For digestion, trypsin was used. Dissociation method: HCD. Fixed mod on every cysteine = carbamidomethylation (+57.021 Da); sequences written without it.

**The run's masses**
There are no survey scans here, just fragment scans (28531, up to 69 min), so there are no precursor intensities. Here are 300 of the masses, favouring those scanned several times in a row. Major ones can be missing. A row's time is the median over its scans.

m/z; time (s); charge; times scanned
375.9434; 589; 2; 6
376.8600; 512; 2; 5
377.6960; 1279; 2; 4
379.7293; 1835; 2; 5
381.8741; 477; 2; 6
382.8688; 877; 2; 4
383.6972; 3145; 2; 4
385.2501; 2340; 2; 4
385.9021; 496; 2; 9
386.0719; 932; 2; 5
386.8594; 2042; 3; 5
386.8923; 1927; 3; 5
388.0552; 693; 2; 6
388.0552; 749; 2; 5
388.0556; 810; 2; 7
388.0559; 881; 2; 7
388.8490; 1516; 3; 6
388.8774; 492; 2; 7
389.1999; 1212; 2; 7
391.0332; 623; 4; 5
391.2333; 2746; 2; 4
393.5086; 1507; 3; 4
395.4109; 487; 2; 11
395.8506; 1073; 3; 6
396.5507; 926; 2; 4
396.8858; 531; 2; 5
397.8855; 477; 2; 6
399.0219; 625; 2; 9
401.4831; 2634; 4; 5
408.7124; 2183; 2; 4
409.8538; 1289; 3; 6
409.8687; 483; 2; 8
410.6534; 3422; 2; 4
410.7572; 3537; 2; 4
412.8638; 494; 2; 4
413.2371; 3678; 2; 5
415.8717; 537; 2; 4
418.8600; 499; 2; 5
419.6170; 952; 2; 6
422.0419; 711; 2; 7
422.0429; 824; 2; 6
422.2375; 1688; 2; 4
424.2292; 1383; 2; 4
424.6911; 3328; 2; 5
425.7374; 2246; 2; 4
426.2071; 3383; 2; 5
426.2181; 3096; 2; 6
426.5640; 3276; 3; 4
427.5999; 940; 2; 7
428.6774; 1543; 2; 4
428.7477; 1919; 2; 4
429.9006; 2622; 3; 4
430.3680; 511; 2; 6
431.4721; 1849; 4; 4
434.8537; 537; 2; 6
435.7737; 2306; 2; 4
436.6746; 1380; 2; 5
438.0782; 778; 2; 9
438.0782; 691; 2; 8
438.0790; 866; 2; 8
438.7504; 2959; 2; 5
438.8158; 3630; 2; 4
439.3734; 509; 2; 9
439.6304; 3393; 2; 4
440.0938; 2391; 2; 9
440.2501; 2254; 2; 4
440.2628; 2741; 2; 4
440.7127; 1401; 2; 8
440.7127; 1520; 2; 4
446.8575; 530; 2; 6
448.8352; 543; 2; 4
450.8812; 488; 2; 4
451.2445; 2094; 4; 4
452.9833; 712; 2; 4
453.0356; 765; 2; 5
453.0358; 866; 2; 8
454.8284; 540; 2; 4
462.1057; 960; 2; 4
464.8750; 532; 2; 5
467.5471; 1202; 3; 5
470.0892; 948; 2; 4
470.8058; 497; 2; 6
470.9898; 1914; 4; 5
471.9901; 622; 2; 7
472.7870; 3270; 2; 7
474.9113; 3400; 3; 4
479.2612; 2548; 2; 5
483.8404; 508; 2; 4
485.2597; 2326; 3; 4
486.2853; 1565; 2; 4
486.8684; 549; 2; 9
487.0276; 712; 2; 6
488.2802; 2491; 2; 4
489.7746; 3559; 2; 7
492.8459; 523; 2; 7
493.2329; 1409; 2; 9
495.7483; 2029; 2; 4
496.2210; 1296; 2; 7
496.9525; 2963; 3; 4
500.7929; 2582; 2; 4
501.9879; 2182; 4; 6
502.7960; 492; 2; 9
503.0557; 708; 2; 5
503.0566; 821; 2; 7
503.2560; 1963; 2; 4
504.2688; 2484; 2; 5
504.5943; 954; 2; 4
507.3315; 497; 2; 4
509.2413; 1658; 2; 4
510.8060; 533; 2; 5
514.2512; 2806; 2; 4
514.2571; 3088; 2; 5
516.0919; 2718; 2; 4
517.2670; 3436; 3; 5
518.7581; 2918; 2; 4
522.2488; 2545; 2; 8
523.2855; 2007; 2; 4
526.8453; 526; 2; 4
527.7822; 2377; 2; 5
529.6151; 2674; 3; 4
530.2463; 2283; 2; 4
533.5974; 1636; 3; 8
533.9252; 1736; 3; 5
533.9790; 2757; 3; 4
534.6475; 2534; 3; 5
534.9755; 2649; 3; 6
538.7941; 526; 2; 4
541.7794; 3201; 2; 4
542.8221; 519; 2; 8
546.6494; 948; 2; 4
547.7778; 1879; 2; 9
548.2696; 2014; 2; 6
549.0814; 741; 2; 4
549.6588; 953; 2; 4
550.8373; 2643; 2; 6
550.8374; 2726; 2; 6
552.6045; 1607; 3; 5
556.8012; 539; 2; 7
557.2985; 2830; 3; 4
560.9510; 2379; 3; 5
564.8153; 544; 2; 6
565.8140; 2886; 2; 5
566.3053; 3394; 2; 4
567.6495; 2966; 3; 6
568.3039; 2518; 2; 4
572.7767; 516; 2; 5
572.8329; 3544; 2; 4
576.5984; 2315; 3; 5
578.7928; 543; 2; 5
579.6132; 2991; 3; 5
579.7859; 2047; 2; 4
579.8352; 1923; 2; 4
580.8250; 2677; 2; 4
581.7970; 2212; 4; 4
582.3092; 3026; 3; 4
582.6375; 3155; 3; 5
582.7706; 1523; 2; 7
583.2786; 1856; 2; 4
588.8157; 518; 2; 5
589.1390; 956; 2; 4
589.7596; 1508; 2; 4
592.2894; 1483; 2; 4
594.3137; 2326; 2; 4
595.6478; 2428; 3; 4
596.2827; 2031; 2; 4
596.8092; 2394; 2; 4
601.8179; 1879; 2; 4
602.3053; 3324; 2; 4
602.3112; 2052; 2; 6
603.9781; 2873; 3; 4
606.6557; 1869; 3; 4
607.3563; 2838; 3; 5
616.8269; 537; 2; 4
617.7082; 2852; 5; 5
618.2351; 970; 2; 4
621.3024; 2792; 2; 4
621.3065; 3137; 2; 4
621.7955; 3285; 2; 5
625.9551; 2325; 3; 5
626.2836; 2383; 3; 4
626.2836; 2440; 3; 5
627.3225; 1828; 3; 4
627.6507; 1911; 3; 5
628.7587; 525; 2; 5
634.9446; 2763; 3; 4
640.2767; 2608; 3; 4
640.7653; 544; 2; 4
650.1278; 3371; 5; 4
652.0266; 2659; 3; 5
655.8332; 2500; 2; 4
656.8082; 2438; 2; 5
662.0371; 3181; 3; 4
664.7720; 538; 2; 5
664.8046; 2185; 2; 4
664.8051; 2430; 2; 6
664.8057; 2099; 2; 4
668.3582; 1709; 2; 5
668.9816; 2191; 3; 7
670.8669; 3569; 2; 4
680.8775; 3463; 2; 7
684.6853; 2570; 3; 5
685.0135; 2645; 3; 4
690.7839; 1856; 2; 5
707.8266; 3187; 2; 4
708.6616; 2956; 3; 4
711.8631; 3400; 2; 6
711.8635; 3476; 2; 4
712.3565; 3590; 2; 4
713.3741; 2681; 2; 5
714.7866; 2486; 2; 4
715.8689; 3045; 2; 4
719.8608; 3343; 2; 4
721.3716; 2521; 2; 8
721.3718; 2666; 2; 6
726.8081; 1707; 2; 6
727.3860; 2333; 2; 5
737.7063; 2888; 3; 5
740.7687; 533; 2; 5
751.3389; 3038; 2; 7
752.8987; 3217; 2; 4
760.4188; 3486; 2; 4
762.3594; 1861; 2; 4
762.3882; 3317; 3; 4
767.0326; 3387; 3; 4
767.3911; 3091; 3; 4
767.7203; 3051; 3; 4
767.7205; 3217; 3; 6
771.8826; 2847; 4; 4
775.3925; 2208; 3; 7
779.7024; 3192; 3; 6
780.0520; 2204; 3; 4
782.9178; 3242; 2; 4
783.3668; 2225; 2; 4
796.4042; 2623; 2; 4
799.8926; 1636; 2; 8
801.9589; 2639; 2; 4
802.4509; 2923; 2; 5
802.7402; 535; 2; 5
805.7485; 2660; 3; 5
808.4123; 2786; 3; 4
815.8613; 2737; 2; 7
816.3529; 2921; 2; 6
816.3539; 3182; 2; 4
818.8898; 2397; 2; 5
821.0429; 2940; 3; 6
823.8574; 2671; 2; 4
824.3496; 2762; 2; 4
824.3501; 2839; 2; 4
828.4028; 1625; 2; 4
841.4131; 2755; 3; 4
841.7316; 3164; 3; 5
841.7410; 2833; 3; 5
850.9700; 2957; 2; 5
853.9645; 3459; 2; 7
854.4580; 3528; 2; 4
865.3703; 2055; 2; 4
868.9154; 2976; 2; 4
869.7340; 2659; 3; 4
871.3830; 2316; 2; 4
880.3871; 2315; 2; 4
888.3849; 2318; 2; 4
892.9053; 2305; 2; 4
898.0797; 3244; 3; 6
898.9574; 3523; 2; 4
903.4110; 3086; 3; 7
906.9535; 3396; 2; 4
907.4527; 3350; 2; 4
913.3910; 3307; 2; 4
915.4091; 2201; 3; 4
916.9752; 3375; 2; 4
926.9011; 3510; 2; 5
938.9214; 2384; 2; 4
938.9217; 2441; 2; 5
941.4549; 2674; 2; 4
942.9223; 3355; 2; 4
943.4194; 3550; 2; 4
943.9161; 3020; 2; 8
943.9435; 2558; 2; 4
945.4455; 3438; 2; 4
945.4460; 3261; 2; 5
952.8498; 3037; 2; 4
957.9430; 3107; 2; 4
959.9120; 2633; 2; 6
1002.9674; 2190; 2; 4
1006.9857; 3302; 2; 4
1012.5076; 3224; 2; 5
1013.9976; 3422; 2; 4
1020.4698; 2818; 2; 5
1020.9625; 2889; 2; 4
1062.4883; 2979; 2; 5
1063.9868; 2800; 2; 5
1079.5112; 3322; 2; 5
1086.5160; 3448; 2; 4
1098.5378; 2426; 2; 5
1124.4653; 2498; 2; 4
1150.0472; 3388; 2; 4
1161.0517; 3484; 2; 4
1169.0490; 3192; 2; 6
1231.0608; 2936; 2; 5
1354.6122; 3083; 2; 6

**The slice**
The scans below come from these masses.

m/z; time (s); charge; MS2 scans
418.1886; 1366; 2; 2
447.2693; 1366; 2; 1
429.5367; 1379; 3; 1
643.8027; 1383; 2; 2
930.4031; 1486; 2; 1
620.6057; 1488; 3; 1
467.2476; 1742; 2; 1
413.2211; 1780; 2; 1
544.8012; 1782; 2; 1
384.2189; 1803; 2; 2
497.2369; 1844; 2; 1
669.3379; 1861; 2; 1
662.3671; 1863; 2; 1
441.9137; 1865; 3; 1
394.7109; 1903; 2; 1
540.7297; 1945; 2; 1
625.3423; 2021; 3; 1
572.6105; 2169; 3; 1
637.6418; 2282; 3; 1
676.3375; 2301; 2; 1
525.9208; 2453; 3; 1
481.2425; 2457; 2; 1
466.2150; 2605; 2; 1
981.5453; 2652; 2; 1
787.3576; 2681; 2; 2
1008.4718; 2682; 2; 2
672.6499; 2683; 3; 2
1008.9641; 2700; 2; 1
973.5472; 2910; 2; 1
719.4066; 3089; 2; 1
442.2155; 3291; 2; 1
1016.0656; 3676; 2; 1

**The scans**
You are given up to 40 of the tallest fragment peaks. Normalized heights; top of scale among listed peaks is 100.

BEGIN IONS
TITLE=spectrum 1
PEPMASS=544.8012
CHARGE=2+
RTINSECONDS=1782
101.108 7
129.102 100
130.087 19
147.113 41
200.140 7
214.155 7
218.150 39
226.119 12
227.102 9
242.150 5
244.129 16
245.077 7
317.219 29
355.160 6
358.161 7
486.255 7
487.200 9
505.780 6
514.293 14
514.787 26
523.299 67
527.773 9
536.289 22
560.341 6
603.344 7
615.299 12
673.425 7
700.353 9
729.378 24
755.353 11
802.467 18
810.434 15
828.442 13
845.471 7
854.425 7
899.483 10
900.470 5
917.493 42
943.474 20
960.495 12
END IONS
Best hit: KDELER(cit)VAK [0.90]
Assignments: a1 (101.108) | y1-H2O (129.102) | y1-NH3 (130.087) | y1 (147.113) | y2-H2O (200.140) | y2 (218.150) | b2-H2O (226.119) | b2-NH3 (227.102) | b2 (244.129) | internal-DE (245.077) | y3 (317.219) | b3-H2O (355.160) | internal-DEL (358.161) | b4 (486.255) | internal-DELE (487.200) | p-NH3++ (536.289) | y5 (603.344) | b5 (615.299) | b6-NH3 (755.353) | y7-NH3 (828.442) | y7 (845.471) | b7-NH3 (854.425) | y8-NH3 (943.474) | y8 (960.495)

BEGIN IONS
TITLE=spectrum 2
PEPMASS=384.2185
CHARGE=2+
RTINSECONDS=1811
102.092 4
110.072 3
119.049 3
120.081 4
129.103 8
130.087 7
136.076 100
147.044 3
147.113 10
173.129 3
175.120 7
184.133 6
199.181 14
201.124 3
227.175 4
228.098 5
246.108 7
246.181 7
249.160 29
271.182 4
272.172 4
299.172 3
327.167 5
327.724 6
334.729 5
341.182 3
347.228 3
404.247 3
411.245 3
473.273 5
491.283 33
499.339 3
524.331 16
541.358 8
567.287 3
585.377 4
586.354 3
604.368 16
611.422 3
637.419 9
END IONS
Best hit: YLSGTVK [0.98]
Assignments: y1-H2O (129.103) | y1-NH3 (130.087) | Imm-Y (136.076) | y1 (147.113) | internal-LS-CO (173.129) | internal-LS (201.124) | internal-SGT-H2O (228.098) | internal-SGT (246.108) | y2 (246.181) | a2 (249.160) | y3 (347.228) | y4 (404.247) | y5-H2O (473.273) | y5 (491.283) | y6-H2O (586.354) | y6 (604.368)

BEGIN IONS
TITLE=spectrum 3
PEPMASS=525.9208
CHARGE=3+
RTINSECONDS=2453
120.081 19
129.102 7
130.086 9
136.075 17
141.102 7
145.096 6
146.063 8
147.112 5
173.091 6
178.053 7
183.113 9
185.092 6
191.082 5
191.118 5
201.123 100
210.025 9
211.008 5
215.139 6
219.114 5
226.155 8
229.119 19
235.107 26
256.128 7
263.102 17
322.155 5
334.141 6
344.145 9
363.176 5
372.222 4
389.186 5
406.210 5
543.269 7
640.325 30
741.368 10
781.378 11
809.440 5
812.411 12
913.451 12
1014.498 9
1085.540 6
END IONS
Best hit: DLDFATTATPHQMK [0.99]
Assignments: Imm-F (120.081) | y1-H2O (129.102) | y1-NH3 (130.086) | internal-AT-CO (145.096) | y1 (147.112) | internal-AT (173.091) | internal-FA-CO (191.118) | a2 (201.123) | internal-FA (219.114) | b2 (229.119) | internal-DF-CO (235.107) | internal-DF (263.102) | internal-DFA (334.141) | b3 (344.145) | internal-PHQ (363.176) | y3-NH3 (389.186) | y3 (406.210) | y4 (543.269) | y5 (640.325) | y6 (741.368) | y7 (812.411) | y8 (913.451) | y9 (1014.498) | y10 (1085.540)

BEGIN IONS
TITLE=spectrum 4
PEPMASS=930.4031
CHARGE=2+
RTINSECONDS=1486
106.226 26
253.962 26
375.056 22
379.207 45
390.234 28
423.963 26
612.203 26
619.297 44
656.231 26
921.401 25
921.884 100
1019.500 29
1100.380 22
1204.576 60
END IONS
Best hit: CPTCHGQGETINDKDK [0.90]
Assignments: y3 (390.234) | y5 (619.297) | b5 (656.231) | p-H2O++ (921.401) | p-NH3++ (921.884) | y9 (1019.500) | y11 (1204.576)

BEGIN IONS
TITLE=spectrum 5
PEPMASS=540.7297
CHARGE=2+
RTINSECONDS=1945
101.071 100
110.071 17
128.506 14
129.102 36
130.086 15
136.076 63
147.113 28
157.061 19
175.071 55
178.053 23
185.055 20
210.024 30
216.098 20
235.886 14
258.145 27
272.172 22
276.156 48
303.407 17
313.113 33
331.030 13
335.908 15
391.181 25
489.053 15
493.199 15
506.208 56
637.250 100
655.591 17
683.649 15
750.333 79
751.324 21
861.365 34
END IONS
Best hit: DSQLMDDEK [0.99]
Assignments: Imm-Q (101.071) | y1-H2O (129.102) | y1-NH3 (130.086) | y1 (147.113) | a2 (175.071) | b2-H2O (185.055) | internal-SQ (216.098) | y2-H2O (258.145) | y2 (276.156) | b3-H2O (313.113) | y3 (391.181) | y4 (506.208) | y5 (637.250) | y6 (750.333) | y7-NH3 (861.365)

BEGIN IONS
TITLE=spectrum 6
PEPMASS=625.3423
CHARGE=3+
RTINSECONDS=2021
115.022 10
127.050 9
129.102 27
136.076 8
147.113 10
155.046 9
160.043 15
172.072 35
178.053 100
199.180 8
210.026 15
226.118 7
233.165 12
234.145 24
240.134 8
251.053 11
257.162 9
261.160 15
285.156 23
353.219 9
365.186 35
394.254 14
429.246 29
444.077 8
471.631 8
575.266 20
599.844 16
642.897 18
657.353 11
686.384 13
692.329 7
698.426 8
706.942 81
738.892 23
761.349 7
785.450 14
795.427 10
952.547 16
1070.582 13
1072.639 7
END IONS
Best hit: GNLIYDKGEVVEKPQGK [0.90]
Assignments: y1-H2O (129.102) | Imm-Y (136.076) | y1 (147.113) | b2-NH3 (155.046) | b2 (172.072) | a3 (257.162) | b3 (285.156) | y4 (429.246) | y11++ (599.844) | y12++ (657.353) | y6 (686.384) | y13++ (738.892) | y7 (785.450) | y14++ (795.427) | y10 (1070.582)

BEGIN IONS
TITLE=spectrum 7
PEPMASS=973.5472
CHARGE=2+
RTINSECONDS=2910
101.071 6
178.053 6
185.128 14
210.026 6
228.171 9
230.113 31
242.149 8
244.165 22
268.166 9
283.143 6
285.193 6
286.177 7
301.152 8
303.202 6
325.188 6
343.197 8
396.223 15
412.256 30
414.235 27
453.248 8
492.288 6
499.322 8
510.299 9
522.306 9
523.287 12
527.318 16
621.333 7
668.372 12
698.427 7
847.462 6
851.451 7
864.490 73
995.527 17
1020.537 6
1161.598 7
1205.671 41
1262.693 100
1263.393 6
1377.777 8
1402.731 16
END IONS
Best hit: LATQLRGPLMPVQQPAPK picked at isotope +1 [0.70]; alternatively LATQ(deam)LRGPLMPVQQPAPK [0.20]
Either deamidation, or the instrument picked a heavier isotope.
Assignments, assuming the first: Imm-Q (101.071) | b2 (185.128) | internal-TQ (230.113) | internal-QL (242.149) | y2 (244.165) | b3-H2O (268.166) | b3 (286.177) | internal-ATQ (301.152) | internal-PVQ (325.188) | internal-TQL (343.197) | b4-H2O (396.223) | y4 (412.256) | b4 (414.235) | internal-PVQQ (453.248) | a5 (499.322) | y5-NH3 (523.287) | b5 (527.318) | internal-PVQQPA (621.333) | y6 (668.372) | y8-NH3 (847.462) | y8 (864.490) | y9 (995.527) | y11 (1205.671) | y12 (1262.693)

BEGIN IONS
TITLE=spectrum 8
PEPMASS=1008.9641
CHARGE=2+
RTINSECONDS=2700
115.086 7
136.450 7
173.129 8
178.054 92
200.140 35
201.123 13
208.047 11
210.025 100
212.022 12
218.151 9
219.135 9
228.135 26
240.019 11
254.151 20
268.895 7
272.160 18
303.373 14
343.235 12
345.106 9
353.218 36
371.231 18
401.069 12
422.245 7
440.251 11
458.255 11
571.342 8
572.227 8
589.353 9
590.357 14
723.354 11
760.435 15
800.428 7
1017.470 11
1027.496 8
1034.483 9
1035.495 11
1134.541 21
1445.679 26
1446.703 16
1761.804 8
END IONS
Best hit: NLNDDPDVVQVECSVN(deam)AK [0.65]; alternatively NLNDDPDVVQ(deam)VECSVNAK [0.15]
The site of the modification is ambiguous.
Assignments, assuming the first: a2 (200.140) | y2-NH3 (201.123) | y2 (218.151) | b2 (228.135) | internal-NDD (345.106) | b5 (572.227) | y13++ (723.354) | y9-H2O (1017.470) | y9 (1035.495) | y10 (1134.541) | y13 (1445.679)

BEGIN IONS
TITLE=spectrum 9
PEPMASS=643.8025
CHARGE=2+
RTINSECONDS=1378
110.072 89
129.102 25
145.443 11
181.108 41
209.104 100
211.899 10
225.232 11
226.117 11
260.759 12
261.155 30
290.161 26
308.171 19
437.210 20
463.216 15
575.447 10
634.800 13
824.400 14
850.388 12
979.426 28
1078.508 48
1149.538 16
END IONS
Best hit: HAVESTAQSDNK [0.99]
Assignments: Imm-H (110.072) | y1-H2O (129.102) | a2 (181.108) | b2 (209.104) | y2 (261.155) | b3-H2O (290.161) | b3 (308.171) | b4 (437.210) | y4 (463.216) | p-H2O++ (634.800) | b8 (824.400) | y8 (850.388) | y9 (979.426) | y10 (1078.508) | y11 (1149.538)

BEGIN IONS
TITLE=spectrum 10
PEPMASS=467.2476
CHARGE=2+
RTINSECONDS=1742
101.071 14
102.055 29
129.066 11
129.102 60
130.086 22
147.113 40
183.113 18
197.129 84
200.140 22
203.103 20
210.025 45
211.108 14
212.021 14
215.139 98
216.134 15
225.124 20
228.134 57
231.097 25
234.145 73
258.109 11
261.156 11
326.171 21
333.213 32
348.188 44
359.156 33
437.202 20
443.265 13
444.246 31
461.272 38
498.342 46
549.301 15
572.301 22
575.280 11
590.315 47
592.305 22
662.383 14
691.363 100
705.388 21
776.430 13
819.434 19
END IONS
Best hit: ELTEQVSK [0.99]
Assignments: Imm-Q (101.071) | a1 (102.055) | y1-H2O (129.102) | y1-NH3 (130.086) | y1 (147.113) | internal-QV-CO (200.140) | internal-TE-CO (203.103) | a2 (215.139) | y2-H2O (216.134) | b2-H2O (225.124) | internal-QV (228.134) | internal-TE (231.097) | y2 (234.145) | internal-EQ (258.109) | b3-H2O (326.171) | y3 (333.213) | internal-TEQ (359.156) | y4-H2O (443.265) | y4-NH3 (444.246) | y4 (461.272) | y5-H2O (572.301) | y5 (590.315) | y6 (691.363)

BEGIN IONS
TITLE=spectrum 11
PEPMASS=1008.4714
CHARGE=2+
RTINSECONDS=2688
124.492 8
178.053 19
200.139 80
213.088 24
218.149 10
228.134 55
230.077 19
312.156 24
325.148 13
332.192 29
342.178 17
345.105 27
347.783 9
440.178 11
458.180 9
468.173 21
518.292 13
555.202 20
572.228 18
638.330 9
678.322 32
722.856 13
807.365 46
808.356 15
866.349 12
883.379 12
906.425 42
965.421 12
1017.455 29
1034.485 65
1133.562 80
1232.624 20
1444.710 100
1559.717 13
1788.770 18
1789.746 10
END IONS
Best hit: NLNDDPDVVQVECSVNAK [0.99]
Assignments: a2 (200.139) | internal-DP (213.088) | y2 (218.149) | b2 (228.134) | internal-ND (230.077) | internal-PDV (312.156) | b3-NH3 (325.148) | y3 (332.192) | b3 (342.178) | internal-NDD (345.105) | b4-NH3 (440.178) | y5 (518.292) | b5-NH3 (555.202) | b5 (572.228) | y6 (678.322) | y13++ (722.856) | y7 (807.365) | b8-NH3 (866.349) | b8 (883.379) | y8 (906.425) | b9-NH3 (965.421) | y9-NH3 (1017.455) | y9 (1034.485) | y10 (1133.562) | y11 (1232.624) | y13 (1444.710) | y14 (1559.717)

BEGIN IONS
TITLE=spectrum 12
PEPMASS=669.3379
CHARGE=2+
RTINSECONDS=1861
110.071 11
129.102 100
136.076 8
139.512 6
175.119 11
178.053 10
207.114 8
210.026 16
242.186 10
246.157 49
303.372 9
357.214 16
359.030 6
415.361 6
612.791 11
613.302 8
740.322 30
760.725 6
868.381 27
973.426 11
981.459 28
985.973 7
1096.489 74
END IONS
Best hit: IKDLQYESDAR [0.99]
Assignments: Imm-Y (136.076) | y1 (175.119) | b2 (242.186) | y2 (246.157) | b3 (357.214) | y10++ (612.791) | y6 (740.322) | y7 (868.381) | y8 (981.459) | y9 (1096.489)

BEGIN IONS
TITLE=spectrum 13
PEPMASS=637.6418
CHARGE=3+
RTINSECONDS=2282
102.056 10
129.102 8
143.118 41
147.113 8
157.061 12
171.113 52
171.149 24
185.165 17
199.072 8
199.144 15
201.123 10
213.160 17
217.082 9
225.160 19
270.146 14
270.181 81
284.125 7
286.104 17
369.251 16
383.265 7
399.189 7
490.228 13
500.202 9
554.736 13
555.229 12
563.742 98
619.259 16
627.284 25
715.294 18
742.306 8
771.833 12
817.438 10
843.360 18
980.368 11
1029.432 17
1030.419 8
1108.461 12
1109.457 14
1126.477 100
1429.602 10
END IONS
Best hit: GLVVLSSEPGETDHNNDK [0.99]
Assignments: Imm-E (102.056) | y1-H2O (129.102) | a2 (143.118) | y1 (147.113) | b2 (171.113) | internal-VV-CO (171.149) | internal-LV-CO (185.165) | internal-SE-H2O (199.072) | internal-VV (199.144) | internal-LS (201.123) | internal-LV (213.160) | internal-SE (217.082) | b3 (270.181) | internal-EPG (284.125) | b4 (369.251) | y4 (490.228) | internal-PGETD (500.202) | y10-H2O++ (554.736) | y10-NH3++ (555.229) | y10++ (563.742) | y11-H2O++ (619.259) | y5 (627.284) | y13++ (715.294) | y6 (742.306) | y14++ (771.833) | y7 (843.360) | y9 (1029.432) | y10-H2O (1108.461) | y10-NH3 (1109.457) | y10 (1126.477) | y13 (1429.602)

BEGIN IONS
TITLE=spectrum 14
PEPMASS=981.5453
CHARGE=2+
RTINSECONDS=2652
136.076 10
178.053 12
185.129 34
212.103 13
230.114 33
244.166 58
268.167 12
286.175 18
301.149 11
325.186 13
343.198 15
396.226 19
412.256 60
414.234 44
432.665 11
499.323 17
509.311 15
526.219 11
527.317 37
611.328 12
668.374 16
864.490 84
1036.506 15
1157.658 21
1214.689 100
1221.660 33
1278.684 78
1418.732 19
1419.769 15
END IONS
Best hit: LATQ(deam)LRGPLM(ox)PVQQPAPK [0.80]; alternatively LATQLRGPLM(ox)PVQQPAPK picked at isotope +1 [0.10]
Either deamidation, or the instrument picked a heavier isotope.
Assignments, assuming the first: b2 (185.129) | y2 (244.166) | b3-H2O (268.167) | b3 (286.175) | internal-PVQ (325.186) | y4 (412.256) | y11++ (611.328) | y6 (668.374) | y8 (864.490) | y11-CH4SO (1157.658) | y12-CH4SO (1214.689) | y11 (1221.660) | y12 (1278.684)

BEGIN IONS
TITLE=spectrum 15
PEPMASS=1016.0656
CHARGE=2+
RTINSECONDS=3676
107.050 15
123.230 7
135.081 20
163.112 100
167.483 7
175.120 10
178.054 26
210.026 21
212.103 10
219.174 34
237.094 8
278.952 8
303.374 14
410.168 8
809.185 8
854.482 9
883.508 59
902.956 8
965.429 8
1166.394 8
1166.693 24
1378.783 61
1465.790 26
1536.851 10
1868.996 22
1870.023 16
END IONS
Best hit: none found

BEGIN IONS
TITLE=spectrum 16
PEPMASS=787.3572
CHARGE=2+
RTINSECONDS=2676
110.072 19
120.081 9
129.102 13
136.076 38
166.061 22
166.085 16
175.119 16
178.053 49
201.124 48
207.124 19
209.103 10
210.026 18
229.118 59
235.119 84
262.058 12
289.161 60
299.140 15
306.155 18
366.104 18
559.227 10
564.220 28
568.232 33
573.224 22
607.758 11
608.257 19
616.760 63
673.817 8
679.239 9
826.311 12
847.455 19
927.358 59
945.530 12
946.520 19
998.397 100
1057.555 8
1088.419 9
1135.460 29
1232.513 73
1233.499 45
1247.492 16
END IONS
Best hit: DLLPHATFDCDNR [0.99]
Assignments: Imm-H (110.072) | Imm-F (120.081) | y1 (175.119) | a2 (201.124) | internal-PH-CO (207.124) | internal-HA (209.103) | b2 (229.118) | internal-PH (235.119) | y2 (289.161) | internal-PHA (306.155) | y9-H2O++ (559.227) | y4 (564.220) | y9++ (568.232) | y10-H2O++ (607.758) | y10++ (616.760) | y5 (679.239) | y6 (826.311) | y7 (927.358) | y8 (998.397) | y9 (1135.460) | y10 (1232.513)

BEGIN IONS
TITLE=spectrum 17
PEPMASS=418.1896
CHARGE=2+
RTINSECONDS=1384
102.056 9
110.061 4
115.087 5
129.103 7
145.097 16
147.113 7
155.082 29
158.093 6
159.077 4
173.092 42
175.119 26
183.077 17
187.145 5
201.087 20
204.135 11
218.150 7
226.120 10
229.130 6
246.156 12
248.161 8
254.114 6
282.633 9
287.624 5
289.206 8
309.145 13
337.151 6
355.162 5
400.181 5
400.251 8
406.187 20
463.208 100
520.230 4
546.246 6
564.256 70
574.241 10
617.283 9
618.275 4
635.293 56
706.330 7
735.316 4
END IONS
Best hit: EAATGCAR [0.99]
Assignments: a1 (102.056) | y1-NH3 (158.093) | internal-TG (159.077) | a2 (173.092) | y1 (175.119) | b2-H2O (183.077) | b2 (201.087) | y2-NH3 (229.130) | y2 (246.156) | b3-H2O (254.114) | y5++ (282.633) | y6-H2O++ (309.145) | b4-H2O (355.162) | y3 (406.187) | y4 (463.208) | y5-H2O (546.246) | y5 (564.256) | y6-H2O (617.283) | y6 (635.293) | y7 (706.330)

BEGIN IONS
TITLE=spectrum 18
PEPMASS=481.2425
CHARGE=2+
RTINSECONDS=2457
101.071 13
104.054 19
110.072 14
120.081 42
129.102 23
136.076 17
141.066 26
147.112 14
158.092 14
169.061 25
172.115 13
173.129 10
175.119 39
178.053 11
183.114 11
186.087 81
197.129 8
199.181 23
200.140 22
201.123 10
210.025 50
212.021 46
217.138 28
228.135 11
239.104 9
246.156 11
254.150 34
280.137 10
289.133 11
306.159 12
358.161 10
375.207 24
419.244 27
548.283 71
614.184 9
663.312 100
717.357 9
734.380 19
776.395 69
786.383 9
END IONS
Best hit: ANIDEIMR [0.99]
Assignments: Imm-M (104.054) | a2 (158.092) | b2-NH3 (169.061) | y1 (175.119) | b2 (186.087) | internal-NI-CO (200.140) | internal-NI (228.135) | y2-NH3 (289.133) | y2 (306.159) | internal-IDE (358.161) | y3 (419.244) | y4 (548.283) | y5 (663.312) | y6 (776.395)

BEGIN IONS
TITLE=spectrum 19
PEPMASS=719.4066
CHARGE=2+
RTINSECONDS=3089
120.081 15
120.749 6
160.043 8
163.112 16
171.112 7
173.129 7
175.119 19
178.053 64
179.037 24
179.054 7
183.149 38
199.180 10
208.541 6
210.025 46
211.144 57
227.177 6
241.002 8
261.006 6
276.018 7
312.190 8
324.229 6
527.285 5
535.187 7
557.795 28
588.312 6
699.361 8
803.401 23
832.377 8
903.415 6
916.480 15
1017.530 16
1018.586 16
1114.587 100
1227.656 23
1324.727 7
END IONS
Best hit: IPLPTLSQINADR [0.99]
Assignments: y1 (175.119) | a2 (183.149) | b2 (211.144) | internal-LPT (312.190) | b3 (324.229) | internal-PTLSQ (527.285) | y10++ (557.795) | y5 (588.312) | y7 (803.401) | y8 (916.480) | y9 (1017.530) | y10 (1114.587) | y11 (1227.656) | y12 (1324.727)

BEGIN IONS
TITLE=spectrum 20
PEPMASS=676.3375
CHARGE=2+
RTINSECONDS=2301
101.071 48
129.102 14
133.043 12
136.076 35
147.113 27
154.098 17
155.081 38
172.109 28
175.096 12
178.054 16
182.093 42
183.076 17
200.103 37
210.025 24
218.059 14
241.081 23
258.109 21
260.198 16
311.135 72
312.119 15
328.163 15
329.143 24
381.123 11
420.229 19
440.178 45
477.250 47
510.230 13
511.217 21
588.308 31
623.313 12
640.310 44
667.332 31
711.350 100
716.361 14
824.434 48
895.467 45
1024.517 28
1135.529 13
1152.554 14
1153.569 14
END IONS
Best hit: QAQEAIAYGCIK [0.99]
Assignments: a1 (101.071) | y1-H2O (129.102) | Imm-C(cam) (133.043) | Imm-Y (136.076) | y1 (147.113) | a2 (172.109) | b2-H2O (182.093) | b2-NH3 (183.076) | b2 (200.103) | internal-GC (218.059) | internal-QE (258.109) | y2 (260.198) | b3-NH3 (311.135) | b3 (328.163) | internal-YGC (381.123) | y3 (420.229) | b4-NH3 (440.178) | y4 (477.250) | b5-H2O (510.230) | b5-NH3 (511.217) | b6-H2O (623.313) | y5 (640.310) | p-H2O++ (667.332) | y6 (711.350) | y7 (824.434) | y8 (895.467) | y9 (1024.517)

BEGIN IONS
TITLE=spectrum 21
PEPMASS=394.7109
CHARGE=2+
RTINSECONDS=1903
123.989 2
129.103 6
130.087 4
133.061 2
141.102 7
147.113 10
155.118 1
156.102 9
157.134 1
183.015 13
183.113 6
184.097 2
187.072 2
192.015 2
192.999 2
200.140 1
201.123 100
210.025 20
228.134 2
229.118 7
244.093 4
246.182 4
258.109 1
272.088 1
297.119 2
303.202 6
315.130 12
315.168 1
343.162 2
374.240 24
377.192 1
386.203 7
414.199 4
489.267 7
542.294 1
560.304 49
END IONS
Best hit: DIADAGVK [0.99]
Assignments: y1-H2O (129.103) | y1-NH3 (130.087) | y1 (147.113) | internal-AD (187.072) | a2 (201.123) | internal-AGV (228.134) | b2 (229.118) | internal-DAG (244.093) | y2 (246.182) | internal-ADA (258.109) | y3 (303.202) | internal-ADAG (315.130) | internal-DAGV (343.162) | y4 (374.240) | y5 (489.267) | y6-H2O (542.294) | y6 (560.304)

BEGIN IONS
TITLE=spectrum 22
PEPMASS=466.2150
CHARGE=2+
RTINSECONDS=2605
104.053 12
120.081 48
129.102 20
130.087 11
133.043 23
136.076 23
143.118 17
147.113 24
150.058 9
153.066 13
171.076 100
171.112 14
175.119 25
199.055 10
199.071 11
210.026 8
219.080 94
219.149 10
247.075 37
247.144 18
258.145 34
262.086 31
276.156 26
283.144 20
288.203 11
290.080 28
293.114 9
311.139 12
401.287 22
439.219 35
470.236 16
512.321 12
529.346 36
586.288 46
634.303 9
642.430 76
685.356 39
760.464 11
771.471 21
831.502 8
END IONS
Best hit: DMVFYEK [0.99]
Assignments: Imm-M (104.053) | Imm-F (120.081) | y1-H2O (129.102) | y1-NH3 (130.087) | Imm-Y (136.076) | y1 (147.113) | a2 (219.080) | internal-VF-CO (219.149) | b2 (247.075) | internal-VF (247.144) | y2-H2O (258.145) | y2 (276.156) | internal-FY-CO (283.144) | internal-YE (293.114) | internal-FY (311.139) | y3 (439.219) | y4 (586.288) | y5 (685.356)

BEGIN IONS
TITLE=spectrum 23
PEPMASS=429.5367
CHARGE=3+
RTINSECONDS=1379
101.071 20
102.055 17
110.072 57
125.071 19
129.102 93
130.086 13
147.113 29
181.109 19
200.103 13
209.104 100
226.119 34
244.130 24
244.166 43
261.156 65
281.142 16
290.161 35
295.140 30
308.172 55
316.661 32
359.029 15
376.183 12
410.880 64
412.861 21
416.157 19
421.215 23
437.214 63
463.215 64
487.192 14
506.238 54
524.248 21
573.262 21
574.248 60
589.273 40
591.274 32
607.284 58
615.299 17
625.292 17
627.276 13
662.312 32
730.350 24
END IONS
Same neutral mass as scan 9, in a different charge state and at about the same time. The peaks in common include scan 9's b2, b3, b4, y2 and y4.
Best hit: HAVESTAQSDNK [0.99]
Assignments: Imm-Q (101.071) | Imm-E (102.055) | Imm-H (110.072) | y1-H2O (129.102) | y1-NH3 (130.086) | y1 (147.113) | a2 (181.109) | internal-AQ (200.103) | b2 (209.104) | y2-NH3 (244.130) | y2 (261.156) | b3-H2O (290.161) | b3 (308.172) | y3 (376.183) | b4 (437.214) | y4 (463.215) | b5-H2O (506.238) | b5 (524.248) | y5-H2O (573.262) | y5-NH3 (574.248) | y5 (591.274) | b6-H2O (607.284) | b6 (625.292) | y6 (662.312)

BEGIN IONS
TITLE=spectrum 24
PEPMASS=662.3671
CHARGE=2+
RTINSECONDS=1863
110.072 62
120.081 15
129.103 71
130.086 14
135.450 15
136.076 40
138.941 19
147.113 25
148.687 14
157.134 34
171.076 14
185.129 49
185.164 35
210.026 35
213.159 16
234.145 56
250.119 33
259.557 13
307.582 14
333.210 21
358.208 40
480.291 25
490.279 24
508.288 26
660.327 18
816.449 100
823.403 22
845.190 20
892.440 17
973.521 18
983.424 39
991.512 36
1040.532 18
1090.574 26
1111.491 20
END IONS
Best hit: AIVSHPADTVVSK [0.99]
Assignments: Imm-H (110.072) | y1-H2O (129.103) | y1-NH3 (130.086) | y1 (147.113) | a2 (157.134) | b2 (185.129) | internal-IV-CO (185.164) | internal-IV (213.159) | y2 (234.145) | y3 (333.210) | a5 (480.291) | b5-H2O (490.279) | b5 (508.288) | y8 (816.449) | b9 (892.440) | b10-H2O (973.521) | b10 (991.512) | y10 (1040.532) | b11 (1090.574)

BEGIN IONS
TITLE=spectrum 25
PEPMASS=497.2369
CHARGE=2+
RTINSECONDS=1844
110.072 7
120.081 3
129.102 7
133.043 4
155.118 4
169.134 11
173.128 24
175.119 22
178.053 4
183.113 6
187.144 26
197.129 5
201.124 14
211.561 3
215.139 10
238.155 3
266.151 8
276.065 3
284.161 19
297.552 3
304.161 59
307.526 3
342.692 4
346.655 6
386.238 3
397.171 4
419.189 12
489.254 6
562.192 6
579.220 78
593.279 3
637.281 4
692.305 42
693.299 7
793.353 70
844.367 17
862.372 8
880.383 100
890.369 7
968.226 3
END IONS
Best hit: ISTICDER [0.99]
Assignments: Imm-C(cam) (133.043) | a2 (173.128) | y1 (175.119) | b2-H2O (183.113) | internal-TI-CO (187.144) | internal-TI-H2O (197.129) | b2 (201.124) | internal-TI (215.139) | internal-CD (276.065) | b3-H2O (284.161) | y2 (304.161) | y5++ (346.655) | y3 (419.189) | y4-NH3 (562.192) | y4 (579.220) | y5 (692.305) | y6 (793.353) | y7-H2O (862.372) | y7 (880.383)

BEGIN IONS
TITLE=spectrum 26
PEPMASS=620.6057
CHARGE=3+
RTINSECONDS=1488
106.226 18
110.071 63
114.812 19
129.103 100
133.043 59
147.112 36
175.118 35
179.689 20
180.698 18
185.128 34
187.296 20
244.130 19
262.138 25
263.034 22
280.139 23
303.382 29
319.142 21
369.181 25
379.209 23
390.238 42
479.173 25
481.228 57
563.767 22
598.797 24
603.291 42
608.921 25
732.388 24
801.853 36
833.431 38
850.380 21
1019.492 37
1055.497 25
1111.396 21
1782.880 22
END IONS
Best hit: CPTCHGQGETINDKDK [0.99]
Assignments: Imm-H (110.071) | y1-H2O (129.103) | a1 (133.043) | y1 (147.112) | y2-H2O (244.130) | y2 (262.138) | y3 (390.238) | y6 (732.388) | y14++ (801.853) | y7 (833.431) | y15++ (850.380) | y9 (1019.492) | b10-NH3 (1111.396)

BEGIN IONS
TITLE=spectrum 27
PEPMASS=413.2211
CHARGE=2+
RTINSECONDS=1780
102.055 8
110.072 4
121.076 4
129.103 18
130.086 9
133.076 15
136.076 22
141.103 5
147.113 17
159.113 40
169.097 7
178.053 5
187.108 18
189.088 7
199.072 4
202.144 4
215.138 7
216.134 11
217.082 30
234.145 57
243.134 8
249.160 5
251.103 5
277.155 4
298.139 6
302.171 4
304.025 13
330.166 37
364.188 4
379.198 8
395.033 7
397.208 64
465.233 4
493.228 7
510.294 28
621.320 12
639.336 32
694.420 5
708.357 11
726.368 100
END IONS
Best hit: VSEIYSK [0.99]
Assignments: Imm-E (102.055) | y1-H2O (129.103) | y1-NH3 (130.086) | Imm-Y (136.076) | y1 (147.113) | a2 (159.113) | b2-H2O (169.097) | b2 (187.108) | internal-SE-CO (189.088) | internal-SE-H2O (199.072) | internal-EI-CO (215.138) | y2-H2O (216.134) | internal-SE (217.082) | y2 (234.145) | internal-EI (243.134) | internal-IY-CO (249.160) | internal-YS (251.103) | internal-IY (277.155) | b3-H2O (298.139) | internal-SEI (330.166) | internal-IYS (364.188) | y3-H2O (379.198) | y3 (397.208) | internal-SEIY (493.228) | y4 (510.294) | y5-H2O (621.320) | y5 (639.336) | y6-H2O (708.357) | y6 (726.368)

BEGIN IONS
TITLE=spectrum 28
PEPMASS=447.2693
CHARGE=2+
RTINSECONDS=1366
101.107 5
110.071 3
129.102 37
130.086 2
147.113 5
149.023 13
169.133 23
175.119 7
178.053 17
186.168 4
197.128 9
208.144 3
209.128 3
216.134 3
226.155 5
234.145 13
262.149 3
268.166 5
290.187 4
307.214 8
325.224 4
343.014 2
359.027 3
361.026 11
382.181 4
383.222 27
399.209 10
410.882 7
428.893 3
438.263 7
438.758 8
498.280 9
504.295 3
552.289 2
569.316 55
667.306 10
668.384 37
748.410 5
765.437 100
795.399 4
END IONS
Best hit: KPVAVHSR [0.99]
Assignments: a1 (101.107) | Imm-H (110.071) | internal-PV-CO (169.133) | y1 (175.119) | internal-PV (197.128) | b2-H2O (208.144) | b2-NH3 (209.128) | b2 (226.155) | y2 (262.149) | internal-PVA (268.166) | b3-H2O (307.214) | b3 (325.224) | y3-NH3 (382.181) | y7++ (383.222) | y3 (399.209) | p-H2O++ (438.263) | p-NH3++ (438.758) | y4 (498.280) | internal-PVAVH (504.295) | y5-NH3 (552.289) | y5 (569.316) | y6 (668.384) | y7-NH3 (748.410) | y7 (765.437)

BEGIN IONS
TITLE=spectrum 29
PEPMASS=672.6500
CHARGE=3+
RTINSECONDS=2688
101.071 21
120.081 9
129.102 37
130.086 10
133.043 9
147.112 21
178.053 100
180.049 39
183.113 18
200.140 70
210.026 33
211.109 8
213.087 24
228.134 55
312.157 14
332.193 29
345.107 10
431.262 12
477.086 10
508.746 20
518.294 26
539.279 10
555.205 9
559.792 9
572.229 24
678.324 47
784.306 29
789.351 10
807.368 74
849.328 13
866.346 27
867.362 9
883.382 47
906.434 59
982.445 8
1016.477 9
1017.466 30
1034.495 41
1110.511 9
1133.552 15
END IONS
Same neutral mass as scan 11, at another charge and at about the same time. The peaks in common include scan 11's b8, y3, y5, y6, y7, y8, y9 and y10.
Best hit: NLNDDPDVVQVECSVNAK [0.99]
Assignments: Imm-Q (101.071) | y1-H2O (129.102) | y1-NH3 (130.086) | Imm-C(cam) (133.043) | y1 (147.112) | a2 (200.140) | b2-NH3 (211.109) | internal-DP (213.087) | b2 (228.134) | internal-PDV (312.157) | y3 (332.193) | internal-NDD (345.107) | y4 (431.262) | y9-H2O++ (508.746) | y5 (518.294) | internal-PDVVQ (539.279) | b5-NH3 (555.205) | b5 (572.229) | y6 (678.324) | b7 (784.306) | y7-H2O (789.351) | y7 (807.368) | b8-NH3 (866.346) | b8 (883.382) | y8 (906.434) | b9 (982.445) | y9-H2O (1016.477) | y9-NH3 (1017.466) | y9 (1034.495) | b10 (1110.511) | y10 (1133.552)

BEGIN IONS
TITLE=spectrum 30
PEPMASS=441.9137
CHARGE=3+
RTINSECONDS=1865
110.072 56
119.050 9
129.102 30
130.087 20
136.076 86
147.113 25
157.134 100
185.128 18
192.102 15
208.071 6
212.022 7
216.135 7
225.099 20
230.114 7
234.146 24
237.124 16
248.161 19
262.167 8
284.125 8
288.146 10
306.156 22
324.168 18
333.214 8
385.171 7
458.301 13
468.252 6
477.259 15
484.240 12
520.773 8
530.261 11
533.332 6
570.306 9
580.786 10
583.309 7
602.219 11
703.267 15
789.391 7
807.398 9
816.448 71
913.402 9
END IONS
Same neutral mass as scan 24, in a different charge state and at about the same time. Shared peaks include scan 24's b2, y1, y2, y3 and y8.
Best hit: AIVSHPADTVVSK [0.99]
Assignments: Imm-H (110.072) | y1-H2O (129.102) | y1-NH3 (130.087) | y1 (147.113) | a2 (157.134) | b2 (185.128) | y2-H2O (216.135) | internal-SH (225.099) | y2 (234.146) | internal-PAD (284.125) | internal-HPA (306.156) | internal-VSH (324.168) | y3 (333.214) | internal-PADT (385.171) | y9-H2O++ (468.252) | y9++ (477.259) | internal-PADTV (484.240) | y10++ (520.773) | y5 (533.332) | y11++ (570.306) | internal-PADTVV (583.309) | y8 (816.448)

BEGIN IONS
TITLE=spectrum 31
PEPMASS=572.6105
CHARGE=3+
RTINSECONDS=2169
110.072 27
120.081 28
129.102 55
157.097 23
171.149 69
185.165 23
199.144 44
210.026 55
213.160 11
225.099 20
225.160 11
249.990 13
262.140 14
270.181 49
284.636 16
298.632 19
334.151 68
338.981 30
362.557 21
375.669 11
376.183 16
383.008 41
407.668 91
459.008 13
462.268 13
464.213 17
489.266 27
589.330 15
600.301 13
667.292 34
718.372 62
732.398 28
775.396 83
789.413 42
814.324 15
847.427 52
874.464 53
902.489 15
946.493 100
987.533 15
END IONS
Best hit: HSHSFAM(ox)LATQLNDK [0.99]
Assignments: Imm-H (110.072) | Imm-F (120.081) | y1-H2O (129.102) | b2 (225.099) | y2 (262.140) | b5++ (298.632) | b6++ (334.151) | y3 (376.183) | b7++ (407.668) | b8++ (464.213) | y4 (489.266) | y5-NH3 (600.301) | b6 (667.292) | y6 (718.372) | y7 (789.413) | b7 (814.324) | y8 (902.489)
Another precursor seems to contribute: VVVDGNVVTSR (2+), giving b2 (199.144) | y4 (462.268) | y7 (732.398) | y8 (847.427) | y9 (946.493)

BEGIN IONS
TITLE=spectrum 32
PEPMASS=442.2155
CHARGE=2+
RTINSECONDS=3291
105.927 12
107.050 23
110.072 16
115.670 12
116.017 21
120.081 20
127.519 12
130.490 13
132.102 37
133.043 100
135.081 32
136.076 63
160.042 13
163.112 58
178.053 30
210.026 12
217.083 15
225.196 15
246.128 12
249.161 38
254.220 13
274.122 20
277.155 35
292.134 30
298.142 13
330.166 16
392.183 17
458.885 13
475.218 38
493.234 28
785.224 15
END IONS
Best hit: YLDTVCL [0.98]
Assignments: y1 (132.102) | Imm-C(cam) (133.043) | Imm-Y (136.076) | a2 (249.161) | y2-H2O (274.122) | b2 (277.155) | y2 (292.134) | internal-LDT (330.166) | b3 (392.183) | b4-H2O (475.218) | b4 (493.234)

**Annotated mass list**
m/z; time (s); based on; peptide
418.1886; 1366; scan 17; EAATGCAR
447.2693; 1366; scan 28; KPVAVHSR
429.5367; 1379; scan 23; HAVESTAQSDNK
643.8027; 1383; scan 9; HAVESTAQSDNK
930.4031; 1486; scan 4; CPTCHGQGETINDKDK
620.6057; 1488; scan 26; CPTCHGQGETINDKDK
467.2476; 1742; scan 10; ELTEQVSK
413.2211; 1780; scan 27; VSEIYSK
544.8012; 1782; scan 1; KDELER(cit)VAK
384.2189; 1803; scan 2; YLSGTVK
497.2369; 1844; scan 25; ISTICDER
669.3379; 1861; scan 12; IKDLQYESDAR
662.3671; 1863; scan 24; AIVSHPADTVVSK
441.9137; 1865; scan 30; AIVSHPADTVVSK
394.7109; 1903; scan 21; DIADAGVK
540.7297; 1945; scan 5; DSQLMDDEK
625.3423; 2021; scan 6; GNLIYDKGEVVEKPQGK
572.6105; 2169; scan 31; HSHSFAM(ox)LATQLNDK
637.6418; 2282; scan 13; GLVVLSSEPGETDHNNDK
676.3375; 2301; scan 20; QAQEAIAYGCIK
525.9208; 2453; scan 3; DLDFATTATPHQMK
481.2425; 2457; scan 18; ANIDEIMR
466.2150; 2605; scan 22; DMVFYEK
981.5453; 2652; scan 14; LATQ(deam)LRGPLM(ox)PVQQPAPK (uncertain)
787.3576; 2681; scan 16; DLLPHATFDCDNR
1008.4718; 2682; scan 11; NLNDDPDVVQVECSVNAK
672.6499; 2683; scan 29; NLNDDPDVVQVECSVNAK
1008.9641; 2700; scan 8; NLNDDPDVVQVECSVN(deam)AK (uncertain)
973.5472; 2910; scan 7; LATQLRGPLMPVQQPAPK picked at isotope +1 (uncertain)
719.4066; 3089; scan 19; IPLPTLSQINADR
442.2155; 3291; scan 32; YLDTVCL
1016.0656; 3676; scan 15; unlabelled